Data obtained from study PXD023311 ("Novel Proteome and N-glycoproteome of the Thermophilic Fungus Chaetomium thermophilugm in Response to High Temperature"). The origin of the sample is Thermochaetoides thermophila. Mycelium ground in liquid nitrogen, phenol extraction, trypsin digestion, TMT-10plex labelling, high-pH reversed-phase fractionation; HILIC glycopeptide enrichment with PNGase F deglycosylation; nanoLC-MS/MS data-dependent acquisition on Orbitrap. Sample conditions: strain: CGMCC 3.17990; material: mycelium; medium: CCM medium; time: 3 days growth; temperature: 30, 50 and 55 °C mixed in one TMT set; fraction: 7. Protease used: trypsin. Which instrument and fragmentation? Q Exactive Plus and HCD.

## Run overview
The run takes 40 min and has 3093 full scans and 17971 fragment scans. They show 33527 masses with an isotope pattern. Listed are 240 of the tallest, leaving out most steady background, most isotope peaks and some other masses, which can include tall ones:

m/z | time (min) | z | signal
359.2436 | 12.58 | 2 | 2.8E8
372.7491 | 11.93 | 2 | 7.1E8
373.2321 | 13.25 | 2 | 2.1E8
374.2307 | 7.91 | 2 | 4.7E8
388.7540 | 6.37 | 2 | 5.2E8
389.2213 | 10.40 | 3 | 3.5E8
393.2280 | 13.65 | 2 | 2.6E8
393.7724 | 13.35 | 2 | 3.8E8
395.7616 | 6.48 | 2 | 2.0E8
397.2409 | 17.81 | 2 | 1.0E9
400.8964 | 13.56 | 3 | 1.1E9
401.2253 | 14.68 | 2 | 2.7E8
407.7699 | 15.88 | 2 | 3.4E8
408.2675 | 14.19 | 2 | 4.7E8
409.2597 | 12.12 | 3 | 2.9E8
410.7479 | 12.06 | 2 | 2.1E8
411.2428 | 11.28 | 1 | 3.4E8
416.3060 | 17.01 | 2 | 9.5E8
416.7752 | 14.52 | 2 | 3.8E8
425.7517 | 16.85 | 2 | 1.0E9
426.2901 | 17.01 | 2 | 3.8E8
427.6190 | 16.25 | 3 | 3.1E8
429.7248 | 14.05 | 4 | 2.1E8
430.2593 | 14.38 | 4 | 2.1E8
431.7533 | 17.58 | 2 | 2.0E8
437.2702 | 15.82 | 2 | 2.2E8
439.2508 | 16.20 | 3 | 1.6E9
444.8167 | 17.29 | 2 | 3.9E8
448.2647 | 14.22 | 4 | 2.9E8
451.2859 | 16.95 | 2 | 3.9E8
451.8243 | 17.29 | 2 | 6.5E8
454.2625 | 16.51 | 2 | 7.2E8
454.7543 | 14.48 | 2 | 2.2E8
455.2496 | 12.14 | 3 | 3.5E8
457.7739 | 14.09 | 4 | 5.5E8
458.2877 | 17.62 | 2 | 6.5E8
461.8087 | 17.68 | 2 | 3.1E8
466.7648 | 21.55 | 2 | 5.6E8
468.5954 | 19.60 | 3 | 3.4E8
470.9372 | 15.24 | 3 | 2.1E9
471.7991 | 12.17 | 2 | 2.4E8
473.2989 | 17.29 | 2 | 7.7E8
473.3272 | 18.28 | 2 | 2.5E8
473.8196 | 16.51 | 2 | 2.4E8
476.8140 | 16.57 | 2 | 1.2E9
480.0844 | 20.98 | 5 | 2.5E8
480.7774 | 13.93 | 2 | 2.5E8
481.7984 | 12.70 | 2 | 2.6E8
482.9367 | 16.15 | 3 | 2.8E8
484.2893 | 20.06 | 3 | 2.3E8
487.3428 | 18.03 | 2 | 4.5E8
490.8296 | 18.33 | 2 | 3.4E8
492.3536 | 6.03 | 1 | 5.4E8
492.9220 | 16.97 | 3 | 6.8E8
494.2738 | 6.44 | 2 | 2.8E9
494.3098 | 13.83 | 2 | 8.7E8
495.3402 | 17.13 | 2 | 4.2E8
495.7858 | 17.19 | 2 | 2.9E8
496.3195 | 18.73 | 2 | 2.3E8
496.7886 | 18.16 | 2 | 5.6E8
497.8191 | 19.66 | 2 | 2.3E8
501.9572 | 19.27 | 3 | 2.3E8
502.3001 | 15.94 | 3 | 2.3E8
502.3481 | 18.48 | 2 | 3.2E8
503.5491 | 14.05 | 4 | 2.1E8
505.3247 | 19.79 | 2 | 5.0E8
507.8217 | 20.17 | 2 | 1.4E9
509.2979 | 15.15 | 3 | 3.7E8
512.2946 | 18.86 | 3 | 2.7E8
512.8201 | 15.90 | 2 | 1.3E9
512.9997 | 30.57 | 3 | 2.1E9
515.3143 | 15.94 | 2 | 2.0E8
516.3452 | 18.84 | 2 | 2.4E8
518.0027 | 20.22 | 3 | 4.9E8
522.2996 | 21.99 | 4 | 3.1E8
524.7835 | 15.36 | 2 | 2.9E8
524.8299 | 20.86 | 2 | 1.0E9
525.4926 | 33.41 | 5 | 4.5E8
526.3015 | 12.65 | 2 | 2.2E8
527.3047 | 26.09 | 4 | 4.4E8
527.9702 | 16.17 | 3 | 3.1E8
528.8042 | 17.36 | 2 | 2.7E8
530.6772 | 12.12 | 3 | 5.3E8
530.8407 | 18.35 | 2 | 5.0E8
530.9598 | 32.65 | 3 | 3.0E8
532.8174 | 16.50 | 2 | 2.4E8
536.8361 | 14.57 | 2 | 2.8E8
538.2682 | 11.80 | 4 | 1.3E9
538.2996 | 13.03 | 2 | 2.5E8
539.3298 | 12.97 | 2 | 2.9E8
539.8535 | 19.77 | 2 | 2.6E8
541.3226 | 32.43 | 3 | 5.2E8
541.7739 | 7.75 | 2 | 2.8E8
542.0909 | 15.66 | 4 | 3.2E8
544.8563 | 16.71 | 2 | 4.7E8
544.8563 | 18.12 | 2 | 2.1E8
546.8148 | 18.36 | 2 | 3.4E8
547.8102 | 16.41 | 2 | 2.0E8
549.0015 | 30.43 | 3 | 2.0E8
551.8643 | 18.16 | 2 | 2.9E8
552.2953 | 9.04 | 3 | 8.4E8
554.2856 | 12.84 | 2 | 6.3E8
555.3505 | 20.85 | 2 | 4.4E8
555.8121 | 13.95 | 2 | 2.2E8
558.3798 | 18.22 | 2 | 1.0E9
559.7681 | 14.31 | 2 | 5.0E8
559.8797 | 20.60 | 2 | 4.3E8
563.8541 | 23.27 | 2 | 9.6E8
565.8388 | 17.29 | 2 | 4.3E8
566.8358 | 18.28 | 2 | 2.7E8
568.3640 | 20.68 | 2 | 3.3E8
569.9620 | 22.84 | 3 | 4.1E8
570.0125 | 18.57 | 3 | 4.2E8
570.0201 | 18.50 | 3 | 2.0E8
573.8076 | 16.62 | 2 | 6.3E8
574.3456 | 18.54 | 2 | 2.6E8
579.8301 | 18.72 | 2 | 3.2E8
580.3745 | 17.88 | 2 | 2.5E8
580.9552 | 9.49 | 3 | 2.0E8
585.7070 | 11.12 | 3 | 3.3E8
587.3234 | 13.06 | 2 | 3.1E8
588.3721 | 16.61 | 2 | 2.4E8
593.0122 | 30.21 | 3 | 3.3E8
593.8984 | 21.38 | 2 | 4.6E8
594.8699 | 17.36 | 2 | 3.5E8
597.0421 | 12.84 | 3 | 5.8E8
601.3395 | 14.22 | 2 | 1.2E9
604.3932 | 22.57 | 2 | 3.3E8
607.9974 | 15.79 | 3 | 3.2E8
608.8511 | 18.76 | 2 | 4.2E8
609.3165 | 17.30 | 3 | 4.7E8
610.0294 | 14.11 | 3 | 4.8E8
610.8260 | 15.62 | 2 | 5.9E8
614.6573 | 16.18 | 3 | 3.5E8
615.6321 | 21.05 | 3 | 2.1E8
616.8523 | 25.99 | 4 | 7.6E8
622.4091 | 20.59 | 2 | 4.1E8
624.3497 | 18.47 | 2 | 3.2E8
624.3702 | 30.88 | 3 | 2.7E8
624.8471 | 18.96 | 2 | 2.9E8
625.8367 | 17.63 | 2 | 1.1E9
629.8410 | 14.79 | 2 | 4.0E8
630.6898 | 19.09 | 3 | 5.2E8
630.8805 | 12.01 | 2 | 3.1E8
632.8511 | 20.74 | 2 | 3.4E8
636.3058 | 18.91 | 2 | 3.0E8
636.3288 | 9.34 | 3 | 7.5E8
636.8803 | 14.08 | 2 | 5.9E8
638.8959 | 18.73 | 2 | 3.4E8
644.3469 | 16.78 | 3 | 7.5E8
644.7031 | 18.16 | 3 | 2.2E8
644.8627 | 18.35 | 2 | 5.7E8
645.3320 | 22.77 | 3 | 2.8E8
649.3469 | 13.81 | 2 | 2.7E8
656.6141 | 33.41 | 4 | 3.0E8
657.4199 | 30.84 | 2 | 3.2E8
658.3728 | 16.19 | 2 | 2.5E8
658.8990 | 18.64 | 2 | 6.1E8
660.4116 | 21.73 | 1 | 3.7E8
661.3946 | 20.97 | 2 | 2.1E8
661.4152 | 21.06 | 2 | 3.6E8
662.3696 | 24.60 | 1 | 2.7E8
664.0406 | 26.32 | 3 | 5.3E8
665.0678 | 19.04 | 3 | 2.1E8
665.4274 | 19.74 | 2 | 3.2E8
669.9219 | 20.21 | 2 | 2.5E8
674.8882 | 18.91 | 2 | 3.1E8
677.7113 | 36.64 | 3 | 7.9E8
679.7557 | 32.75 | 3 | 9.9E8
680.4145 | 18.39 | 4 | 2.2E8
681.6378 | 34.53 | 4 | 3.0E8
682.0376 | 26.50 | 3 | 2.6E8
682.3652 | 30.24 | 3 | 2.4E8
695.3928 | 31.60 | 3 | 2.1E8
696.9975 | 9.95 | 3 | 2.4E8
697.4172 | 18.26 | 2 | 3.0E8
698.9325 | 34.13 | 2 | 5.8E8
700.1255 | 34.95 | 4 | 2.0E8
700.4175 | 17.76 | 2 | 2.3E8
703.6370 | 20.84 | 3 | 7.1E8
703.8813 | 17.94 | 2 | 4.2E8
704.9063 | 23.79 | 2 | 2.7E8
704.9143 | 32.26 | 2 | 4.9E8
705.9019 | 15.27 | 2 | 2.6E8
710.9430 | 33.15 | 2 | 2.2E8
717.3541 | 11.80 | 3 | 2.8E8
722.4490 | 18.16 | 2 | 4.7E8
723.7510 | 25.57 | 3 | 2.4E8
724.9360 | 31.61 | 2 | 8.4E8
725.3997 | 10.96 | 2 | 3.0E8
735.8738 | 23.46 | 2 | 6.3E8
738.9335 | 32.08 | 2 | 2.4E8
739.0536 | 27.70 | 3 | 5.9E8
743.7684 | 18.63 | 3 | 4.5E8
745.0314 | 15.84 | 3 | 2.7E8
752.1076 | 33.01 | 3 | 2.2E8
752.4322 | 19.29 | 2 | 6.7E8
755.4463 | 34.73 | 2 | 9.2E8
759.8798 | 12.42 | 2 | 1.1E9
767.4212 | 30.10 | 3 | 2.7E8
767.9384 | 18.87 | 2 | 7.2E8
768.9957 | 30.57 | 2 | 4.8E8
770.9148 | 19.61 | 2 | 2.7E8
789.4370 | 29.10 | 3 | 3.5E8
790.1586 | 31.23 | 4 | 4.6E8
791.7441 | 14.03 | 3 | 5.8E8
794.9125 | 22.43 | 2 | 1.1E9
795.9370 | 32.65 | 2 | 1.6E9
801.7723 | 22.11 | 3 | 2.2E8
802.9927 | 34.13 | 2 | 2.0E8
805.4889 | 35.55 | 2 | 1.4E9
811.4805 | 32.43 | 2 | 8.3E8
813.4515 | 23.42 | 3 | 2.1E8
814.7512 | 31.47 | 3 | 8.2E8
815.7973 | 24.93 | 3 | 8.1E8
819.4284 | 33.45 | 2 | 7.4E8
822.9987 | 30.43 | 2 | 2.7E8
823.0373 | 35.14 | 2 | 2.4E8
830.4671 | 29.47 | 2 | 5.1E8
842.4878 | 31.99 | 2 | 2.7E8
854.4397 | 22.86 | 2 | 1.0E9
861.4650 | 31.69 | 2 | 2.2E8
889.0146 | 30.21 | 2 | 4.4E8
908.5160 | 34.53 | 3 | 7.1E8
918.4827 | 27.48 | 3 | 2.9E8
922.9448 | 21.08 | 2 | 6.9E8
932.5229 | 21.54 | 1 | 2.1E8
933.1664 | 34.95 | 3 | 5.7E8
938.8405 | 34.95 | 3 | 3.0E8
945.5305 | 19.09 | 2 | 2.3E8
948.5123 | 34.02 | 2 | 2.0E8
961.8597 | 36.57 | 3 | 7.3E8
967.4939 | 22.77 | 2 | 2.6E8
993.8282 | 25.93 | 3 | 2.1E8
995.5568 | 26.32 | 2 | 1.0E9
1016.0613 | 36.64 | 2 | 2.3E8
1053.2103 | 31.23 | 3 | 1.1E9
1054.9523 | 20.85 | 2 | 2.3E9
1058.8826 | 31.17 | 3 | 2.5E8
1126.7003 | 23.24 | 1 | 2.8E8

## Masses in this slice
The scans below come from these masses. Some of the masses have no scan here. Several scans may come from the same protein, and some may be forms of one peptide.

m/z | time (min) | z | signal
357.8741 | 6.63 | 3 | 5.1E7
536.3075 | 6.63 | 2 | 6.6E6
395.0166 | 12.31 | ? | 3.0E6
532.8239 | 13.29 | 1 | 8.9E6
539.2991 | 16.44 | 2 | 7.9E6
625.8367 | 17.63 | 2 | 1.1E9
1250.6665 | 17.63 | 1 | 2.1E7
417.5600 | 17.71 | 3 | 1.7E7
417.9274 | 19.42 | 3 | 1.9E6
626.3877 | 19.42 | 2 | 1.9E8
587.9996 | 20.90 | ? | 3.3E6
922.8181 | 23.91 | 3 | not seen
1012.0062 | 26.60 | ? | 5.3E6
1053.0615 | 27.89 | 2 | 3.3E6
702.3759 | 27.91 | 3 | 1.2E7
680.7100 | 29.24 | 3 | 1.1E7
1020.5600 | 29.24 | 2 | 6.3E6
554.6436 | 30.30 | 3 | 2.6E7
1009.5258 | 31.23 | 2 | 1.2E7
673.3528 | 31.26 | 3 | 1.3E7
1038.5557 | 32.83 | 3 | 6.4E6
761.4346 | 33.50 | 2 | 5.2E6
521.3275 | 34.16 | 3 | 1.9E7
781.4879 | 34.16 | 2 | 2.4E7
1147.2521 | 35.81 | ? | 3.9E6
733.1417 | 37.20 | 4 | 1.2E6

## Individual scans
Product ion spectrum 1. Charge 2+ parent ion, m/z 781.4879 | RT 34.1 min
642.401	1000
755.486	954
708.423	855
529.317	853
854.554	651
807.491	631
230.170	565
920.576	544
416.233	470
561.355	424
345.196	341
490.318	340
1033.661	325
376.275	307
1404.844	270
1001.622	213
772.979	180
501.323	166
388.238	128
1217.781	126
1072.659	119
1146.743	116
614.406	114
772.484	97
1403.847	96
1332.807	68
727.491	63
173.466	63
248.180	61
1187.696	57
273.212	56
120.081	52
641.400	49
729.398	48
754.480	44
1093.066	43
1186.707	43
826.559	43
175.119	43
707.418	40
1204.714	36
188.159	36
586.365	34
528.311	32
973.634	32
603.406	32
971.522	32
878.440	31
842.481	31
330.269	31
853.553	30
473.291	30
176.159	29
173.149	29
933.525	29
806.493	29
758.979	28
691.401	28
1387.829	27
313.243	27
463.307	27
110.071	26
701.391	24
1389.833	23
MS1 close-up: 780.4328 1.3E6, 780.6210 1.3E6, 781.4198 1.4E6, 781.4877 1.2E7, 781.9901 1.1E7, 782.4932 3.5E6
Candidates:
- (tmt)-DALLLVFANK(tmt) (almost certain, 99%)
From: ADP-ribosylation factor (CTHT_0058060, G0SCQ5, Chaetomium thermophilum)
Identified fragments:
- 642.40: b4+
- 755.49: b5+
- 708.42: y4+
- 529.32: b3+
- 854.55: b6+
- 807.49: y5+
- 230.17: cleaved tag
- 920.58: y6+
- 416.23: b2+
- 561.36: y3+
- 345.20: b1+
- 490.32: y2+
- 1033.66: y7+
- 376.28: y1+
- 1001.62: b7+
- 772.98: precursor-NH3++
- 501.32: a3+
- 388.24: a2+
- 1217.78: y9+
- 1072.66: b8+
- 1146.74: y8+
- 614.41: a4+
- 772.48: precursor-H2O++
- 727.49: a5+
- 120.08: imm. F
- 1186.71: b9+
- 826.56: a6+
- 473.29: y2-NH3+
- 691.40: y4-NH3+

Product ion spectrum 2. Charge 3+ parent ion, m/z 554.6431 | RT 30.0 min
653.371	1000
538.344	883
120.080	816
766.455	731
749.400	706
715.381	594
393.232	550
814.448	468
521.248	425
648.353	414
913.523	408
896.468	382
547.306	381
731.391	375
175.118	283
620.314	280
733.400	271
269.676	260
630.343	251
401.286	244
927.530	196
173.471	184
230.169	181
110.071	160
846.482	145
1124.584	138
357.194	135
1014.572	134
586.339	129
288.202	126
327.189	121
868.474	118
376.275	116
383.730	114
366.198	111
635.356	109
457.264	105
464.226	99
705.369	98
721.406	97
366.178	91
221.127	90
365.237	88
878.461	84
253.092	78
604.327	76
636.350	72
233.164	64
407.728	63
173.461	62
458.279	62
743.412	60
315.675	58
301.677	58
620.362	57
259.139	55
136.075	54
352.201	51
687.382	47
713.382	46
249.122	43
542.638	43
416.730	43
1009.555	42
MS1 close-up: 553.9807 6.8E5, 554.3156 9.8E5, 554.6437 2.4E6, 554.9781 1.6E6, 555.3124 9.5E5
Candidates:
- (tmt)-YPGTTFIDHLLR (almost certain, 99%)
From: ATP citrate synthase (CTHT_0015950, G0S246, Chaetomium thermophilum)
Identified fragments:
- 653.37: y5+
- 538.34: y4+
- 120.08: imm. F
- 766.46: y6+
- 749.40: b5+
- 393.23: b1+
- 648.35: b4+
- 913.52: y7+
- 896.47: b6+
- 547.31: b3+
- 731.39: b5-H2O+
- 175.12: y1+
- 269.68: y4++
- 630.34: b4-H2O+
- 401.29: y3+
- 230.17: cleaved tag
- 110.07: imm. H
- 1124.58: b8+
- 1014.57: y8+
- 288.20: y2+
- 327.19: y5++
- 868.47: a6+
- 383.73: y6++
- 457.26: y7++
- 721.41: a5+
- 366.18: IDH internal
- 221.13: TF-CO internal
- 365.24: a1+
- 878.46: b6-H2O+
- 253.09: DH internal
- 636.35: y5-NH3+
- 620.36: a4+
- 136.08: imm. Y
- 249.12: TF internal
- 1009.56: b7+
Another precursor seems to contribute: (tmt)-DIQEVILVGGMTR (3+, m/z 553.98): b2+ 458.28, y4+ 464.23, y5+ 521.25, b3+ 586.34, y6+ 620.31, b4+ 715.38, y7+ 733.40, b5+ 814.45, y8+ 846.48, b6+ 927.53

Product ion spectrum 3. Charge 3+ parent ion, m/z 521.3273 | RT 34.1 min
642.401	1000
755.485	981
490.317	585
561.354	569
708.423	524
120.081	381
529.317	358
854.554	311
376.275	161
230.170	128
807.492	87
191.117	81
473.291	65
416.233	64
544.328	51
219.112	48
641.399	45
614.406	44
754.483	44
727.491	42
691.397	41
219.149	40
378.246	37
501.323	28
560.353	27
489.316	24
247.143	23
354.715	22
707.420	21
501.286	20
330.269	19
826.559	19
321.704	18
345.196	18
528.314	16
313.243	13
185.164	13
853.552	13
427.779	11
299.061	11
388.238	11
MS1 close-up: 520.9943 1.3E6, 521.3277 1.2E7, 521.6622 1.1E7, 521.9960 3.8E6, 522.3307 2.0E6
The same neutral mass as scan 1, at another charge and at about the same time. Shared peaks include that scan's b4+, b5+, b6+, y1+, y2+, y3+, y4+ and y5+.
Candidates:
- (tmt)-DALLLVFANK(tmt) (almost certain, 99%)
From: ADP-ribosylation factor (CTHT_0058060, G0SCQ5, Chaetomium thermophilum)
Identified fragments:
- 642.40: b4+
- 755.49: b5+
- 490.32: y2+
- 561.35: y3+
- 708.42: y4+
- 120.08: imm. F
- 529.32: b3+
- 854.55: b6+
- 376.28: y1+
- 230.17: cleaved tag
- 807.49: y5+
- 191.12: FA-CO internal
- 473.29: y2-NH3+
- 416.23: b2+
- 544.33: y3-NH3+
- 219.11: FA internal
- 614.41: a4+
- 727.49: a5+
- 691.40: y4-NH3+
- 219.15: VF-CO internal
- 501.32: a3+
- 247.14: VF internal
- 354.72: y4++
- 826.56: a6+
- 345.20: b1+
- 388.24: a2+

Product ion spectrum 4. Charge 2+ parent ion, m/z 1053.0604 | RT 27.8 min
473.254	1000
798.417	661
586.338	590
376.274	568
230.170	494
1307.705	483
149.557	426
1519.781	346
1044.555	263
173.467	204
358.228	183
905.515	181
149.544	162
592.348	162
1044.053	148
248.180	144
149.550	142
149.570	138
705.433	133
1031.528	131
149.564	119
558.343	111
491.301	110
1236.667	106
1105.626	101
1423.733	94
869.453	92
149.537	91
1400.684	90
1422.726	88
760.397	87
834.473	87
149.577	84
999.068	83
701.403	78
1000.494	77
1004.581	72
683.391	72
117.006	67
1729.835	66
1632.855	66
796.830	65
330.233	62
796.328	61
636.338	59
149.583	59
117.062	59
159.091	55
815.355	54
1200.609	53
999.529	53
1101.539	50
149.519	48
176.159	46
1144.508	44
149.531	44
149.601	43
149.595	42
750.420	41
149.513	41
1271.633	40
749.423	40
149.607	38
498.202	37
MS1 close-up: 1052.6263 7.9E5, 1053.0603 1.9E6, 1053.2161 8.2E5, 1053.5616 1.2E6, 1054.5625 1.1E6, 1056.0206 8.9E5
Candidates:
- (tmt)-QDLPN(deam)AMTVAEITDK(tmt) (almost certain, 99%)
From: ADP-ribosylation factor (CTHT_0058060, G0SCQ5, Chaetomium thermophilum)
Identified fragments:
- 473.25: b2+
- 798.42: b5+
- 586.34: b3+
- 376.27: y1+
- 230.17: cleaved tag
- 1307.71: y10+
- 1519.78: y12+
- 1044.56: precursor-NH3++
- 358.23: b1+
- 905.52: y6+
- 592.35: y3+
- 1044.05: precursor-H2O++
- 705.43: y4+
- 558.34: a3+
- 491.30: y2+
- 1236.67: y9+
- 1105.63: y8+
- 1423.73: y11+ M+1
- 869.45: b6+
- 1400.68: b11+
- 1422.73: y11+
- 760.40: y12++
- 834.47: y5+
- 1000.49: b7+
- 1004.58: y7+
- 683.39: b4+
- 1729.84: b14+
- 1632.86: y13+
- 330.23: a1+
- 1200.61: b9+
- 1101.54: b8+

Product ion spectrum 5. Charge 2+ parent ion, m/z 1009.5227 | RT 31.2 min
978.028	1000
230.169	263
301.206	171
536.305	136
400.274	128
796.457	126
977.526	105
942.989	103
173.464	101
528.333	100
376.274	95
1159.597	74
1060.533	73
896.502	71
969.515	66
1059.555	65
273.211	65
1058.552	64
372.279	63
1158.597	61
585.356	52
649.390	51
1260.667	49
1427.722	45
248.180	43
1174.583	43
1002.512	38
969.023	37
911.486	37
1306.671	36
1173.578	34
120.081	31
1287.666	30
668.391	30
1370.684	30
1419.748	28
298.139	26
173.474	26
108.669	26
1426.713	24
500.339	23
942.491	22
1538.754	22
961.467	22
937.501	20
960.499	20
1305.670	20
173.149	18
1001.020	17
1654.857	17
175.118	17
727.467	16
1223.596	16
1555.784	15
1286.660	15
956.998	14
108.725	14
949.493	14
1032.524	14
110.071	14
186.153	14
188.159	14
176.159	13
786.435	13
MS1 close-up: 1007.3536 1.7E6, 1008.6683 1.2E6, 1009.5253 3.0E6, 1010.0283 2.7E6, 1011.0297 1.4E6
Candidates:
- (tmt)-AVQGM(ox)LDFDFIC(cam)K(tmt) (almost certain, 99%)
From: ATP citrate synthase (CTHT_0015950, G0S246, Chaetomium thermophilum)
Identified fragments:
- 230.17: cleaved tag
- 301.21: b1+
- 536.31: y2+
- 400.27: b2+
- 796.46: y4+
- 977.53: precursor-CH4SO++
- 528.33: b3+
- 376.27: y1+
- 1159.60: b9-CH4SO+ M+1
- 896.50: b7-CH4SO+
- 1059.56: y6+ M+1
- 273.21: a1+
- 1058.55: y6+
- 372.28: a2+
- 1158.60: b9-CH4SO+
- 585.36: b4+
- 649.39: y3+
- 1174.58: y7+ M+1
- 911.49: y5+
- 1173.58: y7+
- 120.08: imm. F
- 668.39: b5-CH4SO+
- 1426.71: y10-CH4SO+
- 500.34: a3+
- 942.49: b7-H2O+
- 960.50: b7+
- 1305.67: b10-CH4SO+
- 1001.02: precursor-NH3++
- 1286.66: y8+

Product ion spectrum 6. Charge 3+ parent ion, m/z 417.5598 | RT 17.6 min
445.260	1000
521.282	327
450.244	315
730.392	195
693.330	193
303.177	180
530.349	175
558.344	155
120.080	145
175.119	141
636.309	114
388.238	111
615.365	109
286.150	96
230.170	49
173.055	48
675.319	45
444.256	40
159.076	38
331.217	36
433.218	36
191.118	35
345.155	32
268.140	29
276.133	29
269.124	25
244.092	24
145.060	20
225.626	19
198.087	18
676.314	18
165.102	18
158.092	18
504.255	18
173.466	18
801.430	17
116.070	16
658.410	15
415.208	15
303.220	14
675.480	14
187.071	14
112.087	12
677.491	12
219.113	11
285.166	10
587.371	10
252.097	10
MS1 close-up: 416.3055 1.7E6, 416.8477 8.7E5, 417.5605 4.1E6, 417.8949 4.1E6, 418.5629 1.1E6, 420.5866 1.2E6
Candidates:
- (tmt)-TGGLGDAFQR (almost certain, 99%)
From: ATPase inhibitor, mitochondrial (CTHT_0054400, G0SBQ4, Chaetomium thermophilum)
Identified fragments:
- 445.26: b3+
- 521.28: y4+
- 450.24: y3+
- 730.39: b6+
- 693.33: y6+
- 303.18: y2+
- 530.35: a4+
- 558.34: b4+
- 120.08: imm. F
- 175.12: y1+
- 636.31: y5+
- 388.24: b2+
- 615.37: b5+
- 286.15: y2-NH3+
- 230.17: cleaved tag
- 173.06: GD internal
- 675.32: y6-H2O+
- 159.08: DA-CO internal
- 331.22: b1+
- 433.22: y3-NH3+
- 191.12: AF-CO internal
- 276.13: FQ internal
- 244.09: GDA internal
- 145.06: GD-CO internal
- 225.63: y3++
- 158.09: y1-NH3+
- 504.26: y4-NH3+
- 801.43: b7+
- 303.22: a1+
- 187.07: DA internal
- 112.09: imm. R-NH3
- 219.11: AF internal
- 285.17: y2-H2O+
- 587.37: a5+

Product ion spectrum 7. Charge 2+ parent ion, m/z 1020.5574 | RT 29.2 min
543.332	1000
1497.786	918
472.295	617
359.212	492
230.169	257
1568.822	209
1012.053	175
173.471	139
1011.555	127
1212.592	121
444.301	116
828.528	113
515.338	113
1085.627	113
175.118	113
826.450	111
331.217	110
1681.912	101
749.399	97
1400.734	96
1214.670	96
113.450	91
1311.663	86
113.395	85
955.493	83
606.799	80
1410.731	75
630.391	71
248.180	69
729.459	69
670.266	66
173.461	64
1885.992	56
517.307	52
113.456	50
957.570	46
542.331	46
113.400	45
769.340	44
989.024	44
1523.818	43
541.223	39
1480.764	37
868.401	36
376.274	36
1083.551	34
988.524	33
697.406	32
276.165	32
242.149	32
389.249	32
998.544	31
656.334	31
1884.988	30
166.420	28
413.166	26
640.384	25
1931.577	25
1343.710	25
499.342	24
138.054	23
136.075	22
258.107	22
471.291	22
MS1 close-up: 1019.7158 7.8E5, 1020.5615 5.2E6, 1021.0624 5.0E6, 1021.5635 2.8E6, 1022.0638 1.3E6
Candidates:
- (tmt)-ELAPGEEQEVVLQLTR (almost certain, 99%)
From: beta-glucosidase (CTHT_0065450, G0SG87, Chaetomium thermophilum)
Identified fragments:
- 543.33: b3+
- 1497.79: y13+
- 472.30: b2+
- 359.21: b1+
- 230.17: cleaved tag
- 1568.82: y14+
- 1012.05: precursor-NH3++
- 1011.56: precursor-H2O++
- 1212.59: b9+
- 444.30: a2+
- 828.53: y7+
- 515.34: a3+
- 1085.63: y9+
- 175.12: y1+
- 826.45: b6+
- 331.22: a1+
- 1681.91: y15+
- 749.40: y13++
- 1400.73: y12+
- 1214.67: y10+
- 1311.66: b10+
- 955.49: b7+
- 1410.73: b11+
- 630.39: y5+
- 729.46: y6+
- 670.27: PGEEQE internal
- 517.31: y4+
- 957.57: y8+
- 1523.82: b12+
- 541.22: PGEEQ internal
- 1480.76: y13-NH3+
- 1083.55: b8+
- 697.41: b5+
- 276.17: y2+
- 242.15: LQ internal
- 389.25: y3+
- 413.17: PGEE internal
- 640.38: b4+
- 1343.71: y11+
- 258.11: EQ internal

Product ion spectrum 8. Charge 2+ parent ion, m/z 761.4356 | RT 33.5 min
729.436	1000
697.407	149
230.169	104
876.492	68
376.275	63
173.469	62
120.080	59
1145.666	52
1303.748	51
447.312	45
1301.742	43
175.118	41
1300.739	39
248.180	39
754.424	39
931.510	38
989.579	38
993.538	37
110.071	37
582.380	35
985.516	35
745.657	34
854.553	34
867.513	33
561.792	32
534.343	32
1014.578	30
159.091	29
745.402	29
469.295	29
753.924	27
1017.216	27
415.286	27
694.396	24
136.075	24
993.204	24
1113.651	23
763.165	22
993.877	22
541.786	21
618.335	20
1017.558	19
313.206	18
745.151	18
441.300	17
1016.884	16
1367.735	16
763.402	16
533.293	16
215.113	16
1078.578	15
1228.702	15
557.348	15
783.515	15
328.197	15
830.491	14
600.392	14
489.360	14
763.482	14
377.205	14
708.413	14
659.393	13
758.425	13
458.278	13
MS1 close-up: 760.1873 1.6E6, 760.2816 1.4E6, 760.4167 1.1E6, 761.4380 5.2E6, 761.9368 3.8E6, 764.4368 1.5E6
Candidates:
- (tmt)-M(ox)GVLN(deam)GLFVLGR (more likely than not, 70%)
- something else (less likely, 30%)
From: ATP citrate synthase (CTHT_0015950, G0S246, Chaetomium thermophilum), if the peptide is right
Identified fragments:
- 729.44: precursor-CH4SO++
- 697.41: b5-CH4SO+
- 230.17: cleaved tag
- 876.49: y8+
- 120.08: imm. F
- 1145.67: y11+
- 175.12: y1+
- 754.42: b6-CH4SO+
- 931.51: b7+
- 989.58: y9+
- 582.38: b4-CH4SO+
- 867.51: b7-CH4SO+
- 1014.58: b8-CH4SO+
- 469.30: b3-CH4SO+
- 1113.65: b9-CH4SO+
- 533.29: b3+
- 215.11: y2-NH3+
- 1078.58: b8+
- 328.20: y3-NH3+
- 377.21: b1+

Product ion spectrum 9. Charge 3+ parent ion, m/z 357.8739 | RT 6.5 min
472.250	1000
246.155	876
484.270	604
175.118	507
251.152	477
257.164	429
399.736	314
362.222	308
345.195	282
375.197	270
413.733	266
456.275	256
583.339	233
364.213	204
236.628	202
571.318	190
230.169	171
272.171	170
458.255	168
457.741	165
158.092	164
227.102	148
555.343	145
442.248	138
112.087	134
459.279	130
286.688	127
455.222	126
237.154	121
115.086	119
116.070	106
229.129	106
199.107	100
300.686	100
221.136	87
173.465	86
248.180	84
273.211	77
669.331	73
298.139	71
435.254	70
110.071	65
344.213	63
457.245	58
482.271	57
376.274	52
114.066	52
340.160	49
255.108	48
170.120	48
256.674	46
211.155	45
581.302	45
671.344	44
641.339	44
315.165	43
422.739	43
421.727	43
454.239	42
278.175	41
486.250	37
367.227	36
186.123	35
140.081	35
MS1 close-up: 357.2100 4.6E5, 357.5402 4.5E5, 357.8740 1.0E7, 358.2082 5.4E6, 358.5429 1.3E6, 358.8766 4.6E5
Candidates:
- (tmt)-DRVPEAR (almost certain, 99%)
From: ADP-ribosylation factor (CTHT_0058060, G0SCQ5, Chaetomium thermophilum)
Identified fragments:
- 472.25: y4+
- 246.16: y2+
- 484.27: b2-NH3+
- 175.12: y1+
- 251.15: b2++
- 345.20: b1+
- 375.20: y3+
- 413.73: b5++
- 583.34: b3-NH3+
- 364.21: y6++
- 236.63: y4++
- 571.32: y5+
- 230.17: cleaved tag
- 158.09: y1-NH3+
- 227.10: PE internal
- 112.09: imm. R-NH3
- 455.22: y4-NH3+
- 229.13: y2-NH3+
- 199.11: PE-CO internal
- 300.69: b3++
- 298.14: PEA internal
- 482.27: RVPE internal
- 454.24: y4-H2O+

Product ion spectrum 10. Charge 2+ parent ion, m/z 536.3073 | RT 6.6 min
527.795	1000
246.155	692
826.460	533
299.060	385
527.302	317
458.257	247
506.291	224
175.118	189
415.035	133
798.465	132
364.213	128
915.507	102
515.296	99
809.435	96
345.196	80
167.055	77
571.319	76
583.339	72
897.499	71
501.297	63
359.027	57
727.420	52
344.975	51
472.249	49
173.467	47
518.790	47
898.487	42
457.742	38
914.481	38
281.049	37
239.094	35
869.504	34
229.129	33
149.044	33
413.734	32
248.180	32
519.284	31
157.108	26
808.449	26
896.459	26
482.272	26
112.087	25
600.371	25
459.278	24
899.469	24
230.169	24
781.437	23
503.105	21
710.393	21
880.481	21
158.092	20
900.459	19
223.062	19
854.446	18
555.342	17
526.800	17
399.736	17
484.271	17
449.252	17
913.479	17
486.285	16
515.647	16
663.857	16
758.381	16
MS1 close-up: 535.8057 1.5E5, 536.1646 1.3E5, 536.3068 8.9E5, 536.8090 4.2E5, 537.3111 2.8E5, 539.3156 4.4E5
Same neutral mass as scan 9, at another charge and at about the same time. Recurring here: scan 9's b1+, b5++, y1+, y2+, y4+, y5+ and y6++.
Candidates:
- (tmt)-DRVPEAR (highly likely, 95%)
From: ADP-ribosylation factor (CTHT_0058060, G0SCQ5, Chaetomium thermophilum)
Identified fragments:
- 527.80: precursor-NH3++
- 246.16: y2+
- 826.46: b5+
- 527.30: precursor-H2O++
- 175.12: y1+
- 798.47: a5+
- 364.21: y6++
- 809.44: b5-NH3+
- 345.20: b1+
- 571.32: y5+
- 583.34: b3-NH3+
- 897.50: b6+
- 501.30: b2+
- 727.42: y6+
- 472.25: y4+
- 869.50: a6+
- 229.13: y2-NH3+
- 413.73: b5++
- 157.11: y1-H2O+
- 808.45: b5-H2O+
- 482.27: RVPE internal
- 112.09: imm. R-NH3
- 600.37: b3+
- 230.17: cleaved tag
- 710.39: y6-NH3+
- 158.09: y1-NH3+
- 484.27: b2-NH3+
- 449.25: b6++

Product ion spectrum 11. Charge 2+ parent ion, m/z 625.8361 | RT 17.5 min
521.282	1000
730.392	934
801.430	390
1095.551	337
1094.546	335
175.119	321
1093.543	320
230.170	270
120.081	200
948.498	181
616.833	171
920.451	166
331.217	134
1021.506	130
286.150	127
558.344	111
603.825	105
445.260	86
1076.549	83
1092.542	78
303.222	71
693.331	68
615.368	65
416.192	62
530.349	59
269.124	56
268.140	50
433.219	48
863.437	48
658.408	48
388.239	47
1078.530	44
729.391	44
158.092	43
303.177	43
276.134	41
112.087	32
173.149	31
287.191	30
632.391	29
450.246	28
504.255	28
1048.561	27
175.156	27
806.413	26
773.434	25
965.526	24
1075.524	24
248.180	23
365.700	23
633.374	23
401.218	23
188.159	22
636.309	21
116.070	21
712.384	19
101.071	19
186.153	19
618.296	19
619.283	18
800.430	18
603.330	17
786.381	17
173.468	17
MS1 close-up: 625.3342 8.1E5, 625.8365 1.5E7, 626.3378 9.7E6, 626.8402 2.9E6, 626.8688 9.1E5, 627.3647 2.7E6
Same neutral mass as scan 6, at another charge and at about the same time. Recurring here: scan 6's b6+, b7+, y1+, y2+, y3+, y4+, y5+ and y6+.
Candidates:
- (tmt)-TGGLGDAFQR (almost certain, 99%)
From: ATPase inhibitor, mitochondrial (CTHT_0054400, G0SBQ4, Chaetomium thermophilum)
Identified fragments:
- 521.28: y4+
- 730.39: b6+
- 801.43: b7+
- 175.12: y1+
- 230.17: cleaved tag
- 120.08: imm. F
- 948.50: b8+
- 616.83: precursor-H2O++
- 920.45: y9+
- 331.22: b1+
- 286.15: y2-NH3+
- 558.34: b4+
- 445.26: b3+
- 1076.55: b9+
- 303.22: a1+
- 693.33: y6+
- 615.37: b5+
- 530.35: a4+
- 433.22: y3-NH3+
- 863.44: y8+
- 388.24: b2+
- 158.09: y1-NH3+
- 303.18: y2+
- 276.13: FQ internal
- 112.09: imm. R-NH3
- 450.25: y3+
- 504.26: y4-NH3+
- 1048.56: a9+
- 806.41: y7+
- 773.43: a7+
- 636.31: y5+
- 712.38: b6-H2O+
- 101.07: imm. Q
- 618.30: y5-H2O+
- 619.28: y5-NH3+

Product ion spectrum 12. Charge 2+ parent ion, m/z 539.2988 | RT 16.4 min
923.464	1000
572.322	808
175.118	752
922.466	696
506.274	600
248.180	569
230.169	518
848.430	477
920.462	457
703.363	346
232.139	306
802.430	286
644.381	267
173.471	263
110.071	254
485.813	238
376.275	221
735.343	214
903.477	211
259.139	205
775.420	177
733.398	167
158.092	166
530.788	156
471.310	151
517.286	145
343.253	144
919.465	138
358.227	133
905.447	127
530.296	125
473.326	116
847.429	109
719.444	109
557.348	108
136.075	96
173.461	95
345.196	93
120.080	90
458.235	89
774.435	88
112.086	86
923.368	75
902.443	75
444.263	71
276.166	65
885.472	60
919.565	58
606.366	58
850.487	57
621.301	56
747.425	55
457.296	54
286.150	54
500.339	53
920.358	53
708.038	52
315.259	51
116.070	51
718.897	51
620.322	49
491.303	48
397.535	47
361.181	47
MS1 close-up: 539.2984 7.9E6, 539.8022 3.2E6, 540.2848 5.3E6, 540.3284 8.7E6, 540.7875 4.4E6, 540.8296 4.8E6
Candidates:
- (tmt)-LNDMVTR (almost certain, 99%)
From: beta-glucosidase (CTHT_0065450, G0SG87, Chaetomium thermophilum)
Identified fragments:
- 572.32: b3+
- 175.12: y1+
- 506.27: y4+
- 230.17: cleaved tag
- 703.36: b4+
- 802.43: b5+
- 735.34: y6+
- 903.48: b6+
- 259.14: y2-NH3+
- 158.09: y1-NH3+
- 530.79: precursor-NH3++
- 343.25: b1+
- 530.30: precursor-H2O++
- 774.44: a5+
- 112.09: imm. R-NH3
- 276.17: y2+
- 885.47: b6-H2O+
- 621.30: y5+
- 457.30: b2+
- 315.26: a1+

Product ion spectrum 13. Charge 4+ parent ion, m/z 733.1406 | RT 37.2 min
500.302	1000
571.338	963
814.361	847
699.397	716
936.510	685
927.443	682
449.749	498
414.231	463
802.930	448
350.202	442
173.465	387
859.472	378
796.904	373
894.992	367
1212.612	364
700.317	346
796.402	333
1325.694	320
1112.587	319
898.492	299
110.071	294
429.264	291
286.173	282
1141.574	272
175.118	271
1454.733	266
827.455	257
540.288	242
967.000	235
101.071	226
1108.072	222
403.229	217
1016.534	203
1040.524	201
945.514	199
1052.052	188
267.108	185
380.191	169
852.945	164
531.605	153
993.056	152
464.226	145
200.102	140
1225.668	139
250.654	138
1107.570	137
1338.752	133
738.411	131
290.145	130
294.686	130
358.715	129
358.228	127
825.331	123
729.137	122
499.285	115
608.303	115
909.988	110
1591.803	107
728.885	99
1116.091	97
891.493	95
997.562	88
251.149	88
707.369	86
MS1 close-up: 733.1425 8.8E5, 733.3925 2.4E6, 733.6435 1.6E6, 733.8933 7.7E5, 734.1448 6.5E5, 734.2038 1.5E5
Candidates:
- (tmt)-QAAAQQAVDILHEIATILNC(cam)HLDR (almost certain, 99%)
From: Mitotic-spindle organizing protein 1 (CTHT_0002490, G0RZC6, Chaetomium thermophilum)
Identified fragments:
- 500.30: b3+
- 571.34: b4+
- 814.36: y6+
- 699.40: b5+
- 936.51: b16-H2O++
- 927.44: y7+
- 802.93: b13++
- 859.47: b14++
- 796.90: y13++ M+1
- 894.99: b15++
- 1212.61: y10+
- 700.32: y5+
- 796.40: y13++
- 1325.69: y11+
- 1112.59: b9+
- 898.49: b7+
- 110.07: imm. H
- 429.26: b2+
- 286.17: IAT internal
- 1141.57: y9+
- 175.12: y1+
- 1454.73: y12+
- 827.46: b6+
- 540.29: y4+
- 967.00: y16++
- 101.07: imm. Q
- 1108.07: y19-NH3++ M+1
- 403.23: y3+
- 1016.53: y17++
- 1040.52: y8+
- 945.51: b16++
- 1052.05: y18++
- 267.11: HE internal
- 380.19: LHE internal
- 852.95: y14++
- 993.06: b17-H2O++
- 464.23: y7++
- 200.10: AQ internal
- 1225.67: b10+
- 1107.57: y19-NH3++
- 1338.75: b11+
- 738.41: b12++
- 290.15: y2+
- 358.23: b1+
- 729.14: precursor-NH3++++ M+1
- 1591.80: y13+
- 728.89: precursor-NH3++++
- 997.56: b8+
- 251.15: LH internal

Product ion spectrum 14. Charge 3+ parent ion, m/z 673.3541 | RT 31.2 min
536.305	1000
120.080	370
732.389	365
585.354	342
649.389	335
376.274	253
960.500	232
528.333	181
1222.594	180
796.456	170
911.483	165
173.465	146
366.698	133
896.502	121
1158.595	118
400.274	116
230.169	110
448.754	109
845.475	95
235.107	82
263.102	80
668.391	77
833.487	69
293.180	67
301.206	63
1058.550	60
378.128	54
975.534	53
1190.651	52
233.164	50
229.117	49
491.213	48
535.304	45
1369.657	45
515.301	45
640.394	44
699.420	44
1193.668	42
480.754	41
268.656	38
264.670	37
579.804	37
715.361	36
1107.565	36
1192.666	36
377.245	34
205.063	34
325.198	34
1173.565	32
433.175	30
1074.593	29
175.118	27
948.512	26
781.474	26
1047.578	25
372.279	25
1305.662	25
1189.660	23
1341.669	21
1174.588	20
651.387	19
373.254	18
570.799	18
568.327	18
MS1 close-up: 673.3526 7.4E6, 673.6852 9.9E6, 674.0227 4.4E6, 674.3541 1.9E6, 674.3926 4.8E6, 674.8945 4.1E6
The same neutral mass as scan 5, at another charge and at about the same time. Recurring here: scan 5's b4+, b7+, y1+, y2+, y3+, y4+, y5+ and y6+.
Candidates:
- (tmt)-AVQGM(ox)LDFDFIC(cam)K(tmt) (almost certain, 99%)
From: ATP citrate synthase (CTHT_0015950, G0S246, Chaetomium thermophilum)
Identified fragments:
- 536.31: y2+
- 120.08: imm. F
- 732.39: b5+
- 585.35: b4+
- 649.39: y3+
- 376.27: y1+
- 960.50: b7+
- 528.33: b3+
- 1222.59: b9+
- 796.46: y4+
- 911.48: y5+
- 896.50: b7-CH4SO+
- 1158.60: b9-CH4SO+
- 400.27: b2+
- 230.17: cleaved tag
- 845.48: b6+
- 235.11: DF-CO internal
- 263.10: DF internal
- 668.39: b5-CH4SO+
- 301.21: b1+
- 1058.55: y6+
- 378.13: DFD internal
- 229.12: LD internal
- 491.21: LDFD internal
- 1369.66: b10+
- 268.66: y2++
- 715.36: b5-NH3+
- 1107.57: b8+
- 205.06: GM(ox) internal
- 325.20: y3++
- 433.18: GM(ox)LD internal
- 781.47: b6-CH4SO+
- 372.28: a2+
- 1305.66: b10-CH4SO+
- 1341.67: a10+
- 568.33: b4-NH3+

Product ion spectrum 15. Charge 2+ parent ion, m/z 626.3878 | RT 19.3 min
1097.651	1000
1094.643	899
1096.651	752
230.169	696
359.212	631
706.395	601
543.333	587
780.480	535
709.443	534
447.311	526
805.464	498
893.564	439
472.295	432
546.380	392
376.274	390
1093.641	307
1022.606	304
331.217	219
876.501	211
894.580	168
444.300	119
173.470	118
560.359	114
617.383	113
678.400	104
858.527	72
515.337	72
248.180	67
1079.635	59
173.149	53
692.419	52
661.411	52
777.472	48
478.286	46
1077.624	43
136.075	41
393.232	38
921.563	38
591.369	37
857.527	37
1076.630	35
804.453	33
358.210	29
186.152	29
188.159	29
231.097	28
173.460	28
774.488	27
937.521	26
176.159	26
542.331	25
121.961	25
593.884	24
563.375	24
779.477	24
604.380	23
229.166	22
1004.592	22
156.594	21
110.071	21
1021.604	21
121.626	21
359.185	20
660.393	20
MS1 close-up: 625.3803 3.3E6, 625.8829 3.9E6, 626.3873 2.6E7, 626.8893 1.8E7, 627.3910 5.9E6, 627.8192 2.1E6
Candidates:
- (tmt)-ELAYVAK(tmt) (almost certain, 99%)
From: ATP citrate synthase (CTHT_0015950, G0S246, Chaetomium thermophilum)
Identified fragments:
- 230.17: cleaved tag
- 359.21: b1+
- 706.40: b4+
- 543.33: b3+
- 780.48: y5+
- 709.44: y4+
- 447.31: y2+
- 805.46: b5+
- 893.56: y6+
- 472.30: b2+
- 546.38: y3+
- 376.27: y1+
- 331.22: a1+
- 876.50: b6+
- 444.30: a2+
- 617.38: precursor-H2O++
- 678.40: a4+
- 515.34: a3+
- 692.42: y4-NH3+
- 777.47: a5+
- 136.08: imm. Y

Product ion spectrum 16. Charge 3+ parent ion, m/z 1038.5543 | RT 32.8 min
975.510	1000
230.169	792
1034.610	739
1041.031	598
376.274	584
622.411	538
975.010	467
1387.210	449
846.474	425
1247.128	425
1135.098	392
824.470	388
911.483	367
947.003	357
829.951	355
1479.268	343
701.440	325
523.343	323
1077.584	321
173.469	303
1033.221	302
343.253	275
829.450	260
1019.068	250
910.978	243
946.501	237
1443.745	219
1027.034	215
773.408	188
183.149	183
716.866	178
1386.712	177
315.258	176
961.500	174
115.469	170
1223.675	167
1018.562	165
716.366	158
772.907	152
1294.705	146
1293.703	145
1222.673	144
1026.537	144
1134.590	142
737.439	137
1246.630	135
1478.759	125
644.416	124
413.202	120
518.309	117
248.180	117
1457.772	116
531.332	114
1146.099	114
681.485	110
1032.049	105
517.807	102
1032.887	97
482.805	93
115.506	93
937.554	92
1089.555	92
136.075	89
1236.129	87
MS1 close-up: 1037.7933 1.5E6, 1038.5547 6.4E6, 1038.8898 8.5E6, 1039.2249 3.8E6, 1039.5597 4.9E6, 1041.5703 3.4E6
Candidates:
- (tmt)-ISTISDDRGQELLYAGMPISDVFK(tmt) (almost certain, 99%)
From: ATP citrate synthase (CTHT_0015950, G0S246, Chaetomium thermophilum)
Identified fragments:
- 975.51: b16++ M+1
- 230.17: cleaved tag
- 1034.61: y7+
- 376.27: y1+
- 622.41: y3+
- 975.01: b16++
- 846.47: b6+
- 824.47: y5+
- 911.48: b14++ M+1
- 947.00: b15++ M+1
- 829.95: b13++ M+1
- 523.34: y2+
- 1033.22: precursor-NH3+++ M+1
- 343.25: b1+
- 829.45: b13++
- 910.98: b14++
- 946.50: b15++
- 773.41: b12++ M+1
- 716.87: b11++ M+1
- 315.26: a1+
- 961.50: b7+
- 1223.68: y9+ M+1
- 716.37: b11++
- 772.91: b12++
- 1294.71: y10+ M+1
- 1293.70: y10+
- 1222.67: y9+
- 1134.59: y18++
- 737.44: y4+
- 1246.63: b21++
- 644.42: b4+
- 413.20: PISD internal
- 518.31: y7++ M+1
- 531.33: b3+
- 517.81: y7++
- 1032.89: precursor-NH3+++
- 937.55: y6+
- 136.08: imm. Y

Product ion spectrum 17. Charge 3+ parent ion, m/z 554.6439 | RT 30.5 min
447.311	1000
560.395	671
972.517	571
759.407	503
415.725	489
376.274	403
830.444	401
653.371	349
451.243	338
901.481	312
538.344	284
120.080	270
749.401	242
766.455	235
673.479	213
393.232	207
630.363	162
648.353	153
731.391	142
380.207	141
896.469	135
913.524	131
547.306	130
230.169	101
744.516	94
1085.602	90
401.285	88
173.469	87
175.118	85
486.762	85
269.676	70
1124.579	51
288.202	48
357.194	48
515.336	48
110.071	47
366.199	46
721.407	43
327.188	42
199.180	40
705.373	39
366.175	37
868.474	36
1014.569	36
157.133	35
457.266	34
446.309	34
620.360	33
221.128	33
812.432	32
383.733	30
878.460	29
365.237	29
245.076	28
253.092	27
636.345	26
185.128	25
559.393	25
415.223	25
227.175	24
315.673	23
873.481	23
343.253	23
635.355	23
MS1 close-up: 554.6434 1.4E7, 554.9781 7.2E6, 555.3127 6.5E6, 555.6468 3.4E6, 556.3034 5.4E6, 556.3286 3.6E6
The same precursor as scan 2. Recurring here: that scan's y4++, y5+, y5++, y6+, y6++, y7+, y7++ and y8+.
Candidates:
- (tmt)-YPGTTFIDHLLR (almost certain, 99%)
From: ATP citrate synthase (CTHT_0015950, G0S246, Chaetomium thermophilum)
Identified fragments:
- 653.37: y5+
- 538.34: y4+
- 120.08: imm. F
- 749.40: b5+
- 766.46: y6+
- 393.23: b1+
- 648.35: b4+
- 731.39: b5-H2O+
- 896.47: b6+
- 913.52: y7+
- 547.31: b3+
- 230.17: cleaved tag
- 401.29: y3+
- 175.12: y1+
- 269.68: y4++
- 1124.58: b8+
- 288.20: y2+
- 110.07: imm. H
- 721.41: a5+
- 327.19: y5++
- 366.18: IDH internal
- 868.47: a6+
- 1014.57: y8+
- 457.27: y7++
- 620.36: a4+
- 383.73: y6++
- 878.46: b6-H2O+
- 365.24: a1+
- 636.35: y5-NH3+
- 635.36: y11++

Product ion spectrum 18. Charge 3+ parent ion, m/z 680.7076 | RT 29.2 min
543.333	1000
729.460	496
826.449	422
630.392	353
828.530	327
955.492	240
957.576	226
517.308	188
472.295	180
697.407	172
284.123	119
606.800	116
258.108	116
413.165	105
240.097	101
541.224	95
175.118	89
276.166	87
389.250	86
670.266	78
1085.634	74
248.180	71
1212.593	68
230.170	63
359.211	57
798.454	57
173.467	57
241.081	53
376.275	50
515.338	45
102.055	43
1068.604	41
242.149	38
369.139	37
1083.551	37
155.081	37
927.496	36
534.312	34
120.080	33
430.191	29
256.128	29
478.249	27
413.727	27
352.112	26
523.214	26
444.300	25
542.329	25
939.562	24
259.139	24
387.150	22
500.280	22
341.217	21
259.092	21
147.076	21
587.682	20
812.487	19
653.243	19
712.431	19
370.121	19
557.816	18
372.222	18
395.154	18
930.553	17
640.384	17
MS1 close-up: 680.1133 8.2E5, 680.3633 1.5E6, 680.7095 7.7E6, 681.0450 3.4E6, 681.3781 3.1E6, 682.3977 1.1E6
The same neutral mass as scan 7, at another charge and at about the same time. The peaks in common include scan 7's y2+, y3+, y4+, y5+, y6+, y7+, y8+ and y9+.
Candidates:
- (tmt)-ELAPGEEQEVVLQLTR (almost certain, 99%)
From: beta-glucosidase (CTHT_0065450, G0SG87, Chaetomium thermophilum)
Identified fragments:
- 543.33: b3+
- 729.46: y6+
- 826.45: b6+
- 630.39: y5+
- 828.53: y7+
- 955.49: b7+
- 957.58: y8+
- 517.31: y4+
- 472.30: b2+
- 697.41: b5+
- 284.12: PGE internal
- 258.11: EQ internal
- 413.17: PGEE internal
- 240.10: EQ-H2O internal
- 541.22: PGEEQ internal
- 175.12: y1+
- 276.17: y2+
- 389.25: y3+
- 670.27: PGEEQE internal
- 1085.63: y9+
- 1212.59: b9+
- 230.17: cleaved tag
- 359.21: b1+
- 798.45: a6+
- 241.08: EE-H2O internal
- 515.34: a3+
- 102.06: imm. E
- 1068.60: y9-NH3+
- 242.15: LQ internal
- 369.14: EEQ-H2O internal
- 1083.55: b8+
- 155.08: PG internal
- 927.50: a7+
- 534.31: y9-H2O++
- 444.30: a2+
- 939.56: y8-H2O+
- 259.14: y2-NH3+
- 387.15: EEQ internal
- 500.28: y4-NH3+
- 341.22: VLQ internal
- 259.09: EE internal
- 712.43: y6-NH3+
- 372.22: y3-NH3+
- 640.38: b4+

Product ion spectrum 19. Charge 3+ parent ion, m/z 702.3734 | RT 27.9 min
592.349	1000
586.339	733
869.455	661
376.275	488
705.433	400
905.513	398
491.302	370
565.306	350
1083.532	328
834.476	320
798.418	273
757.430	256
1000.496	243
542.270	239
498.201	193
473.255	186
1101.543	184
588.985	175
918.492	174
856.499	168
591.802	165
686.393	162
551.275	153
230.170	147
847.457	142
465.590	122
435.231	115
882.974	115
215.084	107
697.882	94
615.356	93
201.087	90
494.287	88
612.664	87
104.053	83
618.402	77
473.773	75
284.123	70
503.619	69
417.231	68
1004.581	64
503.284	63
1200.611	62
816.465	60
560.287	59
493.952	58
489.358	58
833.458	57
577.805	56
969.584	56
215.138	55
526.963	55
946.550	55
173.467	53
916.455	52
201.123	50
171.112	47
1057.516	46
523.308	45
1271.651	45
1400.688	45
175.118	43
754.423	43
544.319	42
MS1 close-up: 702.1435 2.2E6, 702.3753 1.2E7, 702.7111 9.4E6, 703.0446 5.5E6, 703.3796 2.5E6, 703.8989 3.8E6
The same neutral mass as scan 4, at another charge and at about the same time. Shared peaks include scan 4's b11+, y1+, y2+, y3+, y4+, y5+, y6+ and y7+.
Candidates:
- (tmt)-QDLPN(deam)AMTVAEITDK(tmt) (highly likely, 95%)
From: ADP-ribosylation factor (CTHT_0058060, G0SCQ5, Chaetomium thermophilum)
Identified fragments:
- 592.35: y3+
- 586.34: b3+
- 869.46: b6+
- 376.28: y1+
- 705.43: y4+
- 905.51: y6+
- 491.30: y2+
- 1083.53: b8-H2O+
- 834.48: y5+
- 798.42: b5+
- 1000.50: b7+
- 473.26: b2+
- 1101.54: b8+
- 230.17: cleaved tag
- 201.09: AE internal
- 104.05: imm. M
- 284.12: PN(deam)A internal
- 1004.58: y7+
- 1200.61: b9+
- 816.47: y5-H2O+
- 215.14: IT internal
- 201.12: TV internal
- 171.11: VA internal
- 1271.65: b10+
- 1400.69: b11+

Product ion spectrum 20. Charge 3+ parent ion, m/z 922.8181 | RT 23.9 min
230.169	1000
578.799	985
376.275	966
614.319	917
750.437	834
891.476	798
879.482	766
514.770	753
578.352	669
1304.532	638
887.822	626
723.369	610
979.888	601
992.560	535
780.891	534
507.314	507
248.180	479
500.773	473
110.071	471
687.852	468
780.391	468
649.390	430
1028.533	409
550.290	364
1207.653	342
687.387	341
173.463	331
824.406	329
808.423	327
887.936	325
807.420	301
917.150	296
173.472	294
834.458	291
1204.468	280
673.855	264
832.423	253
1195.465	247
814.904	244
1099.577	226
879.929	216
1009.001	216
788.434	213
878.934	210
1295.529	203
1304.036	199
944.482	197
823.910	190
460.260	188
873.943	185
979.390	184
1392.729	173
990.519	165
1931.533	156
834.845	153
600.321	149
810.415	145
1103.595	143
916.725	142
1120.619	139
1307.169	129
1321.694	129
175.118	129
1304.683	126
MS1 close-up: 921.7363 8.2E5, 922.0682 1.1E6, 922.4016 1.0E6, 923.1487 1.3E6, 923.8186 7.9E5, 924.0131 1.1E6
Candidates:
- (tmt)-TEVQFGHAGAFANSQLETAAMK(tmt) (highly likely, 90%)
From: ATP citrate synthase (CTHT_0015950, G0S246, Chaetomium thermophilum)
Identified fragments:
- 230.17: cleaved tag
- 578.80: b9++
- 376.28: y1+
- 614.32: b10++
- 750.44: y5+
- 891.48: b6+
- 879.48: y6+
- 514.77: b7++
- 578.35: y3+
- 723.37: b12++
- 992.56: y7+
- 780.89: b13++ M+1
- 507.31: y2+
- 110.07: imm. H
- 687.85: b11++
- 780.39: b13++
- 649.39: y4+
- 1028.53: b7+
- 550.29: b8++
- 1207.65: y9+
- 687.39: b4+
- 824.41: b14++ M+1
- 887.94: b15++
- 834.46: b5+
- 814.90: b14-H2O++
- 1099.58: b8+
- 1009.00: b17++
- 878.93: b15-H2O++
- 944.48: b16++
- 823.91: b14++
- 460.26: b2+
- 1392.73: y11+
- 1103.60: y8-NH3+
- 1120.62: y8+
- 1321.69: y10+

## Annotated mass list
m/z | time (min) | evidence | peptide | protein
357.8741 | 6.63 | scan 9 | (tmt)-DRVPEAR | ADP-ribosylation factor (G0SCQ5)
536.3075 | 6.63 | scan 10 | (tmt)-DRVPEAR | ADP-ribosylation factor (G0SCQ5)
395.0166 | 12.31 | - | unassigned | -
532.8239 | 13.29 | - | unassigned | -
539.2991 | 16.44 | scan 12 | (tmt)-LNDMVTR | beta-glucosidase (G0SG87)
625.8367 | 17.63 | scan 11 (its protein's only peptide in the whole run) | (tmt)-TGGLGDAFQR | ATPase inhibitor, mitochondrial (G0SBQ4) (rests on one peptide)
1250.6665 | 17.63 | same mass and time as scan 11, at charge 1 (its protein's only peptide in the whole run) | (tmt)-TGGLGDAFQR | ATPase inhibitor, mitochondrial (G0SBQ4) (rests on one peptide)
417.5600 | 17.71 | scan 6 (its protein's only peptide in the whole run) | (tmt)-TGGLGDAFQR | ATPase inhibitor, mitochondrial (G0SBQ4) (rests on one peptide)
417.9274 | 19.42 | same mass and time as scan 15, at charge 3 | (tmt)-ELAYVAK(tmt) | ATP citrate synthase (G0S246)
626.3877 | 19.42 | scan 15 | (tmt)-ELAYVAK(tmt) | ATP citrate synthase (G0S246)
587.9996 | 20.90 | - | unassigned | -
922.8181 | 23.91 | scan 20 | (tmt)-TEVQFGHAGAFANSQLETAAMK(tmt) | ATP citrate synthase (G0S246)
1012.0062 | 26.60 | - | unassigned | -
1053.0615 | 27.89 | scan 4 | (tmt)-QDLPN(deam)AMTVAEITDK(tmt) | ADP-ribosylation factor (G0SCQ5)
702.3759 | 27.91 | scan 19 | (tmt)-QDLPN(deam)AMTVAEITDK(tmt) | ADP-ribosylation factor (G0SCQ5)
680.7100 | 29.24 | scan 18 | (tmt)-ELAPGEEQEVVLQLTR | beta-glucosidase (G0SG87)
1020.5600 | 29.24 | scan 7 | (tmt)-ELAPGEEQEVVLQLTR | beta-glucosidase (G0SG87)
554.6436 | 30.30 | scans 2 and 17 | (tmt)-YPGTTFIDHLLR | ATP citrate synthase (G0S246)
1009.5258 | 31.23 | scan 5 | (tmt)-AVQGM(ox)LDFDFIC(cam)K(tmt) | ATP citrate synthase (G0S246)
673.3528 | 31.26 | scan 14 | (tmt)-AVQGM(ox)LDFDFIC(cam)K(tmt) | ATP citrate synthase (G0S246)
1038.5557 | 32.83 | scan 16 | (tmt)-ISTISDDRGQELLYAGMPISDVFK(tmt) | ATP citrate synthase (G0S246)
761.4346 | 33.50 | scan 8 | (tmt)-M(ox)GVLN(deam)GLFVLGR (uncertain) | ATP citrate synthase (G0S246), if the peptide is right
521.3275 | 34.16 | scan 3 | (tmt)-DALLLVFANK(tmt) | ADP-ribosylation factor (G0SCQ5)
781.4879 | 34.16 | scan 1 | (tmt)-DALLLVFANK(tmt) | ADP-ribosylation factor (G0SCQ5)
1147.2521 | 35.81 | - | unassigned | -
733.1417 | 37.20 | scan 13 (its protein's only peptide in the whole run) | (tmt)-QAAAQQAVDILHEIATILNC(cam)HLDR | Mitotic-spindle organizing protein 1 (G0RZC6) (rests on one peptide)

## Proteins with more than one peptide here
- Scans 1, 3, 4, 9, 10 and 19: 3 peptides of ADP-ribosylation factor (CTHT_0058060, G0SCQ5, Chaetomium thermophilum). These scans cover residues 101-107 and 121-145 of its 185 residues.
- Scans 2, 5, 14, 15, 16, 17 and 20: 5 peptides of ATP citrate synthase (CTHT_0015950, G0S246, Chaetomium thermophilum). These scans cover residues 53-65, 153-159, 237-248, 299-320 and 386-409 of its 659 residues. Scan 8 may belong here too.
- Scans 7, 12 and 18: 2 peptides of beta-glucosidase (CTHT_0065450, G0SG87, Chaetomium thermophilum). These scans cover residues 303-309 and 778-793 of its 847 residues.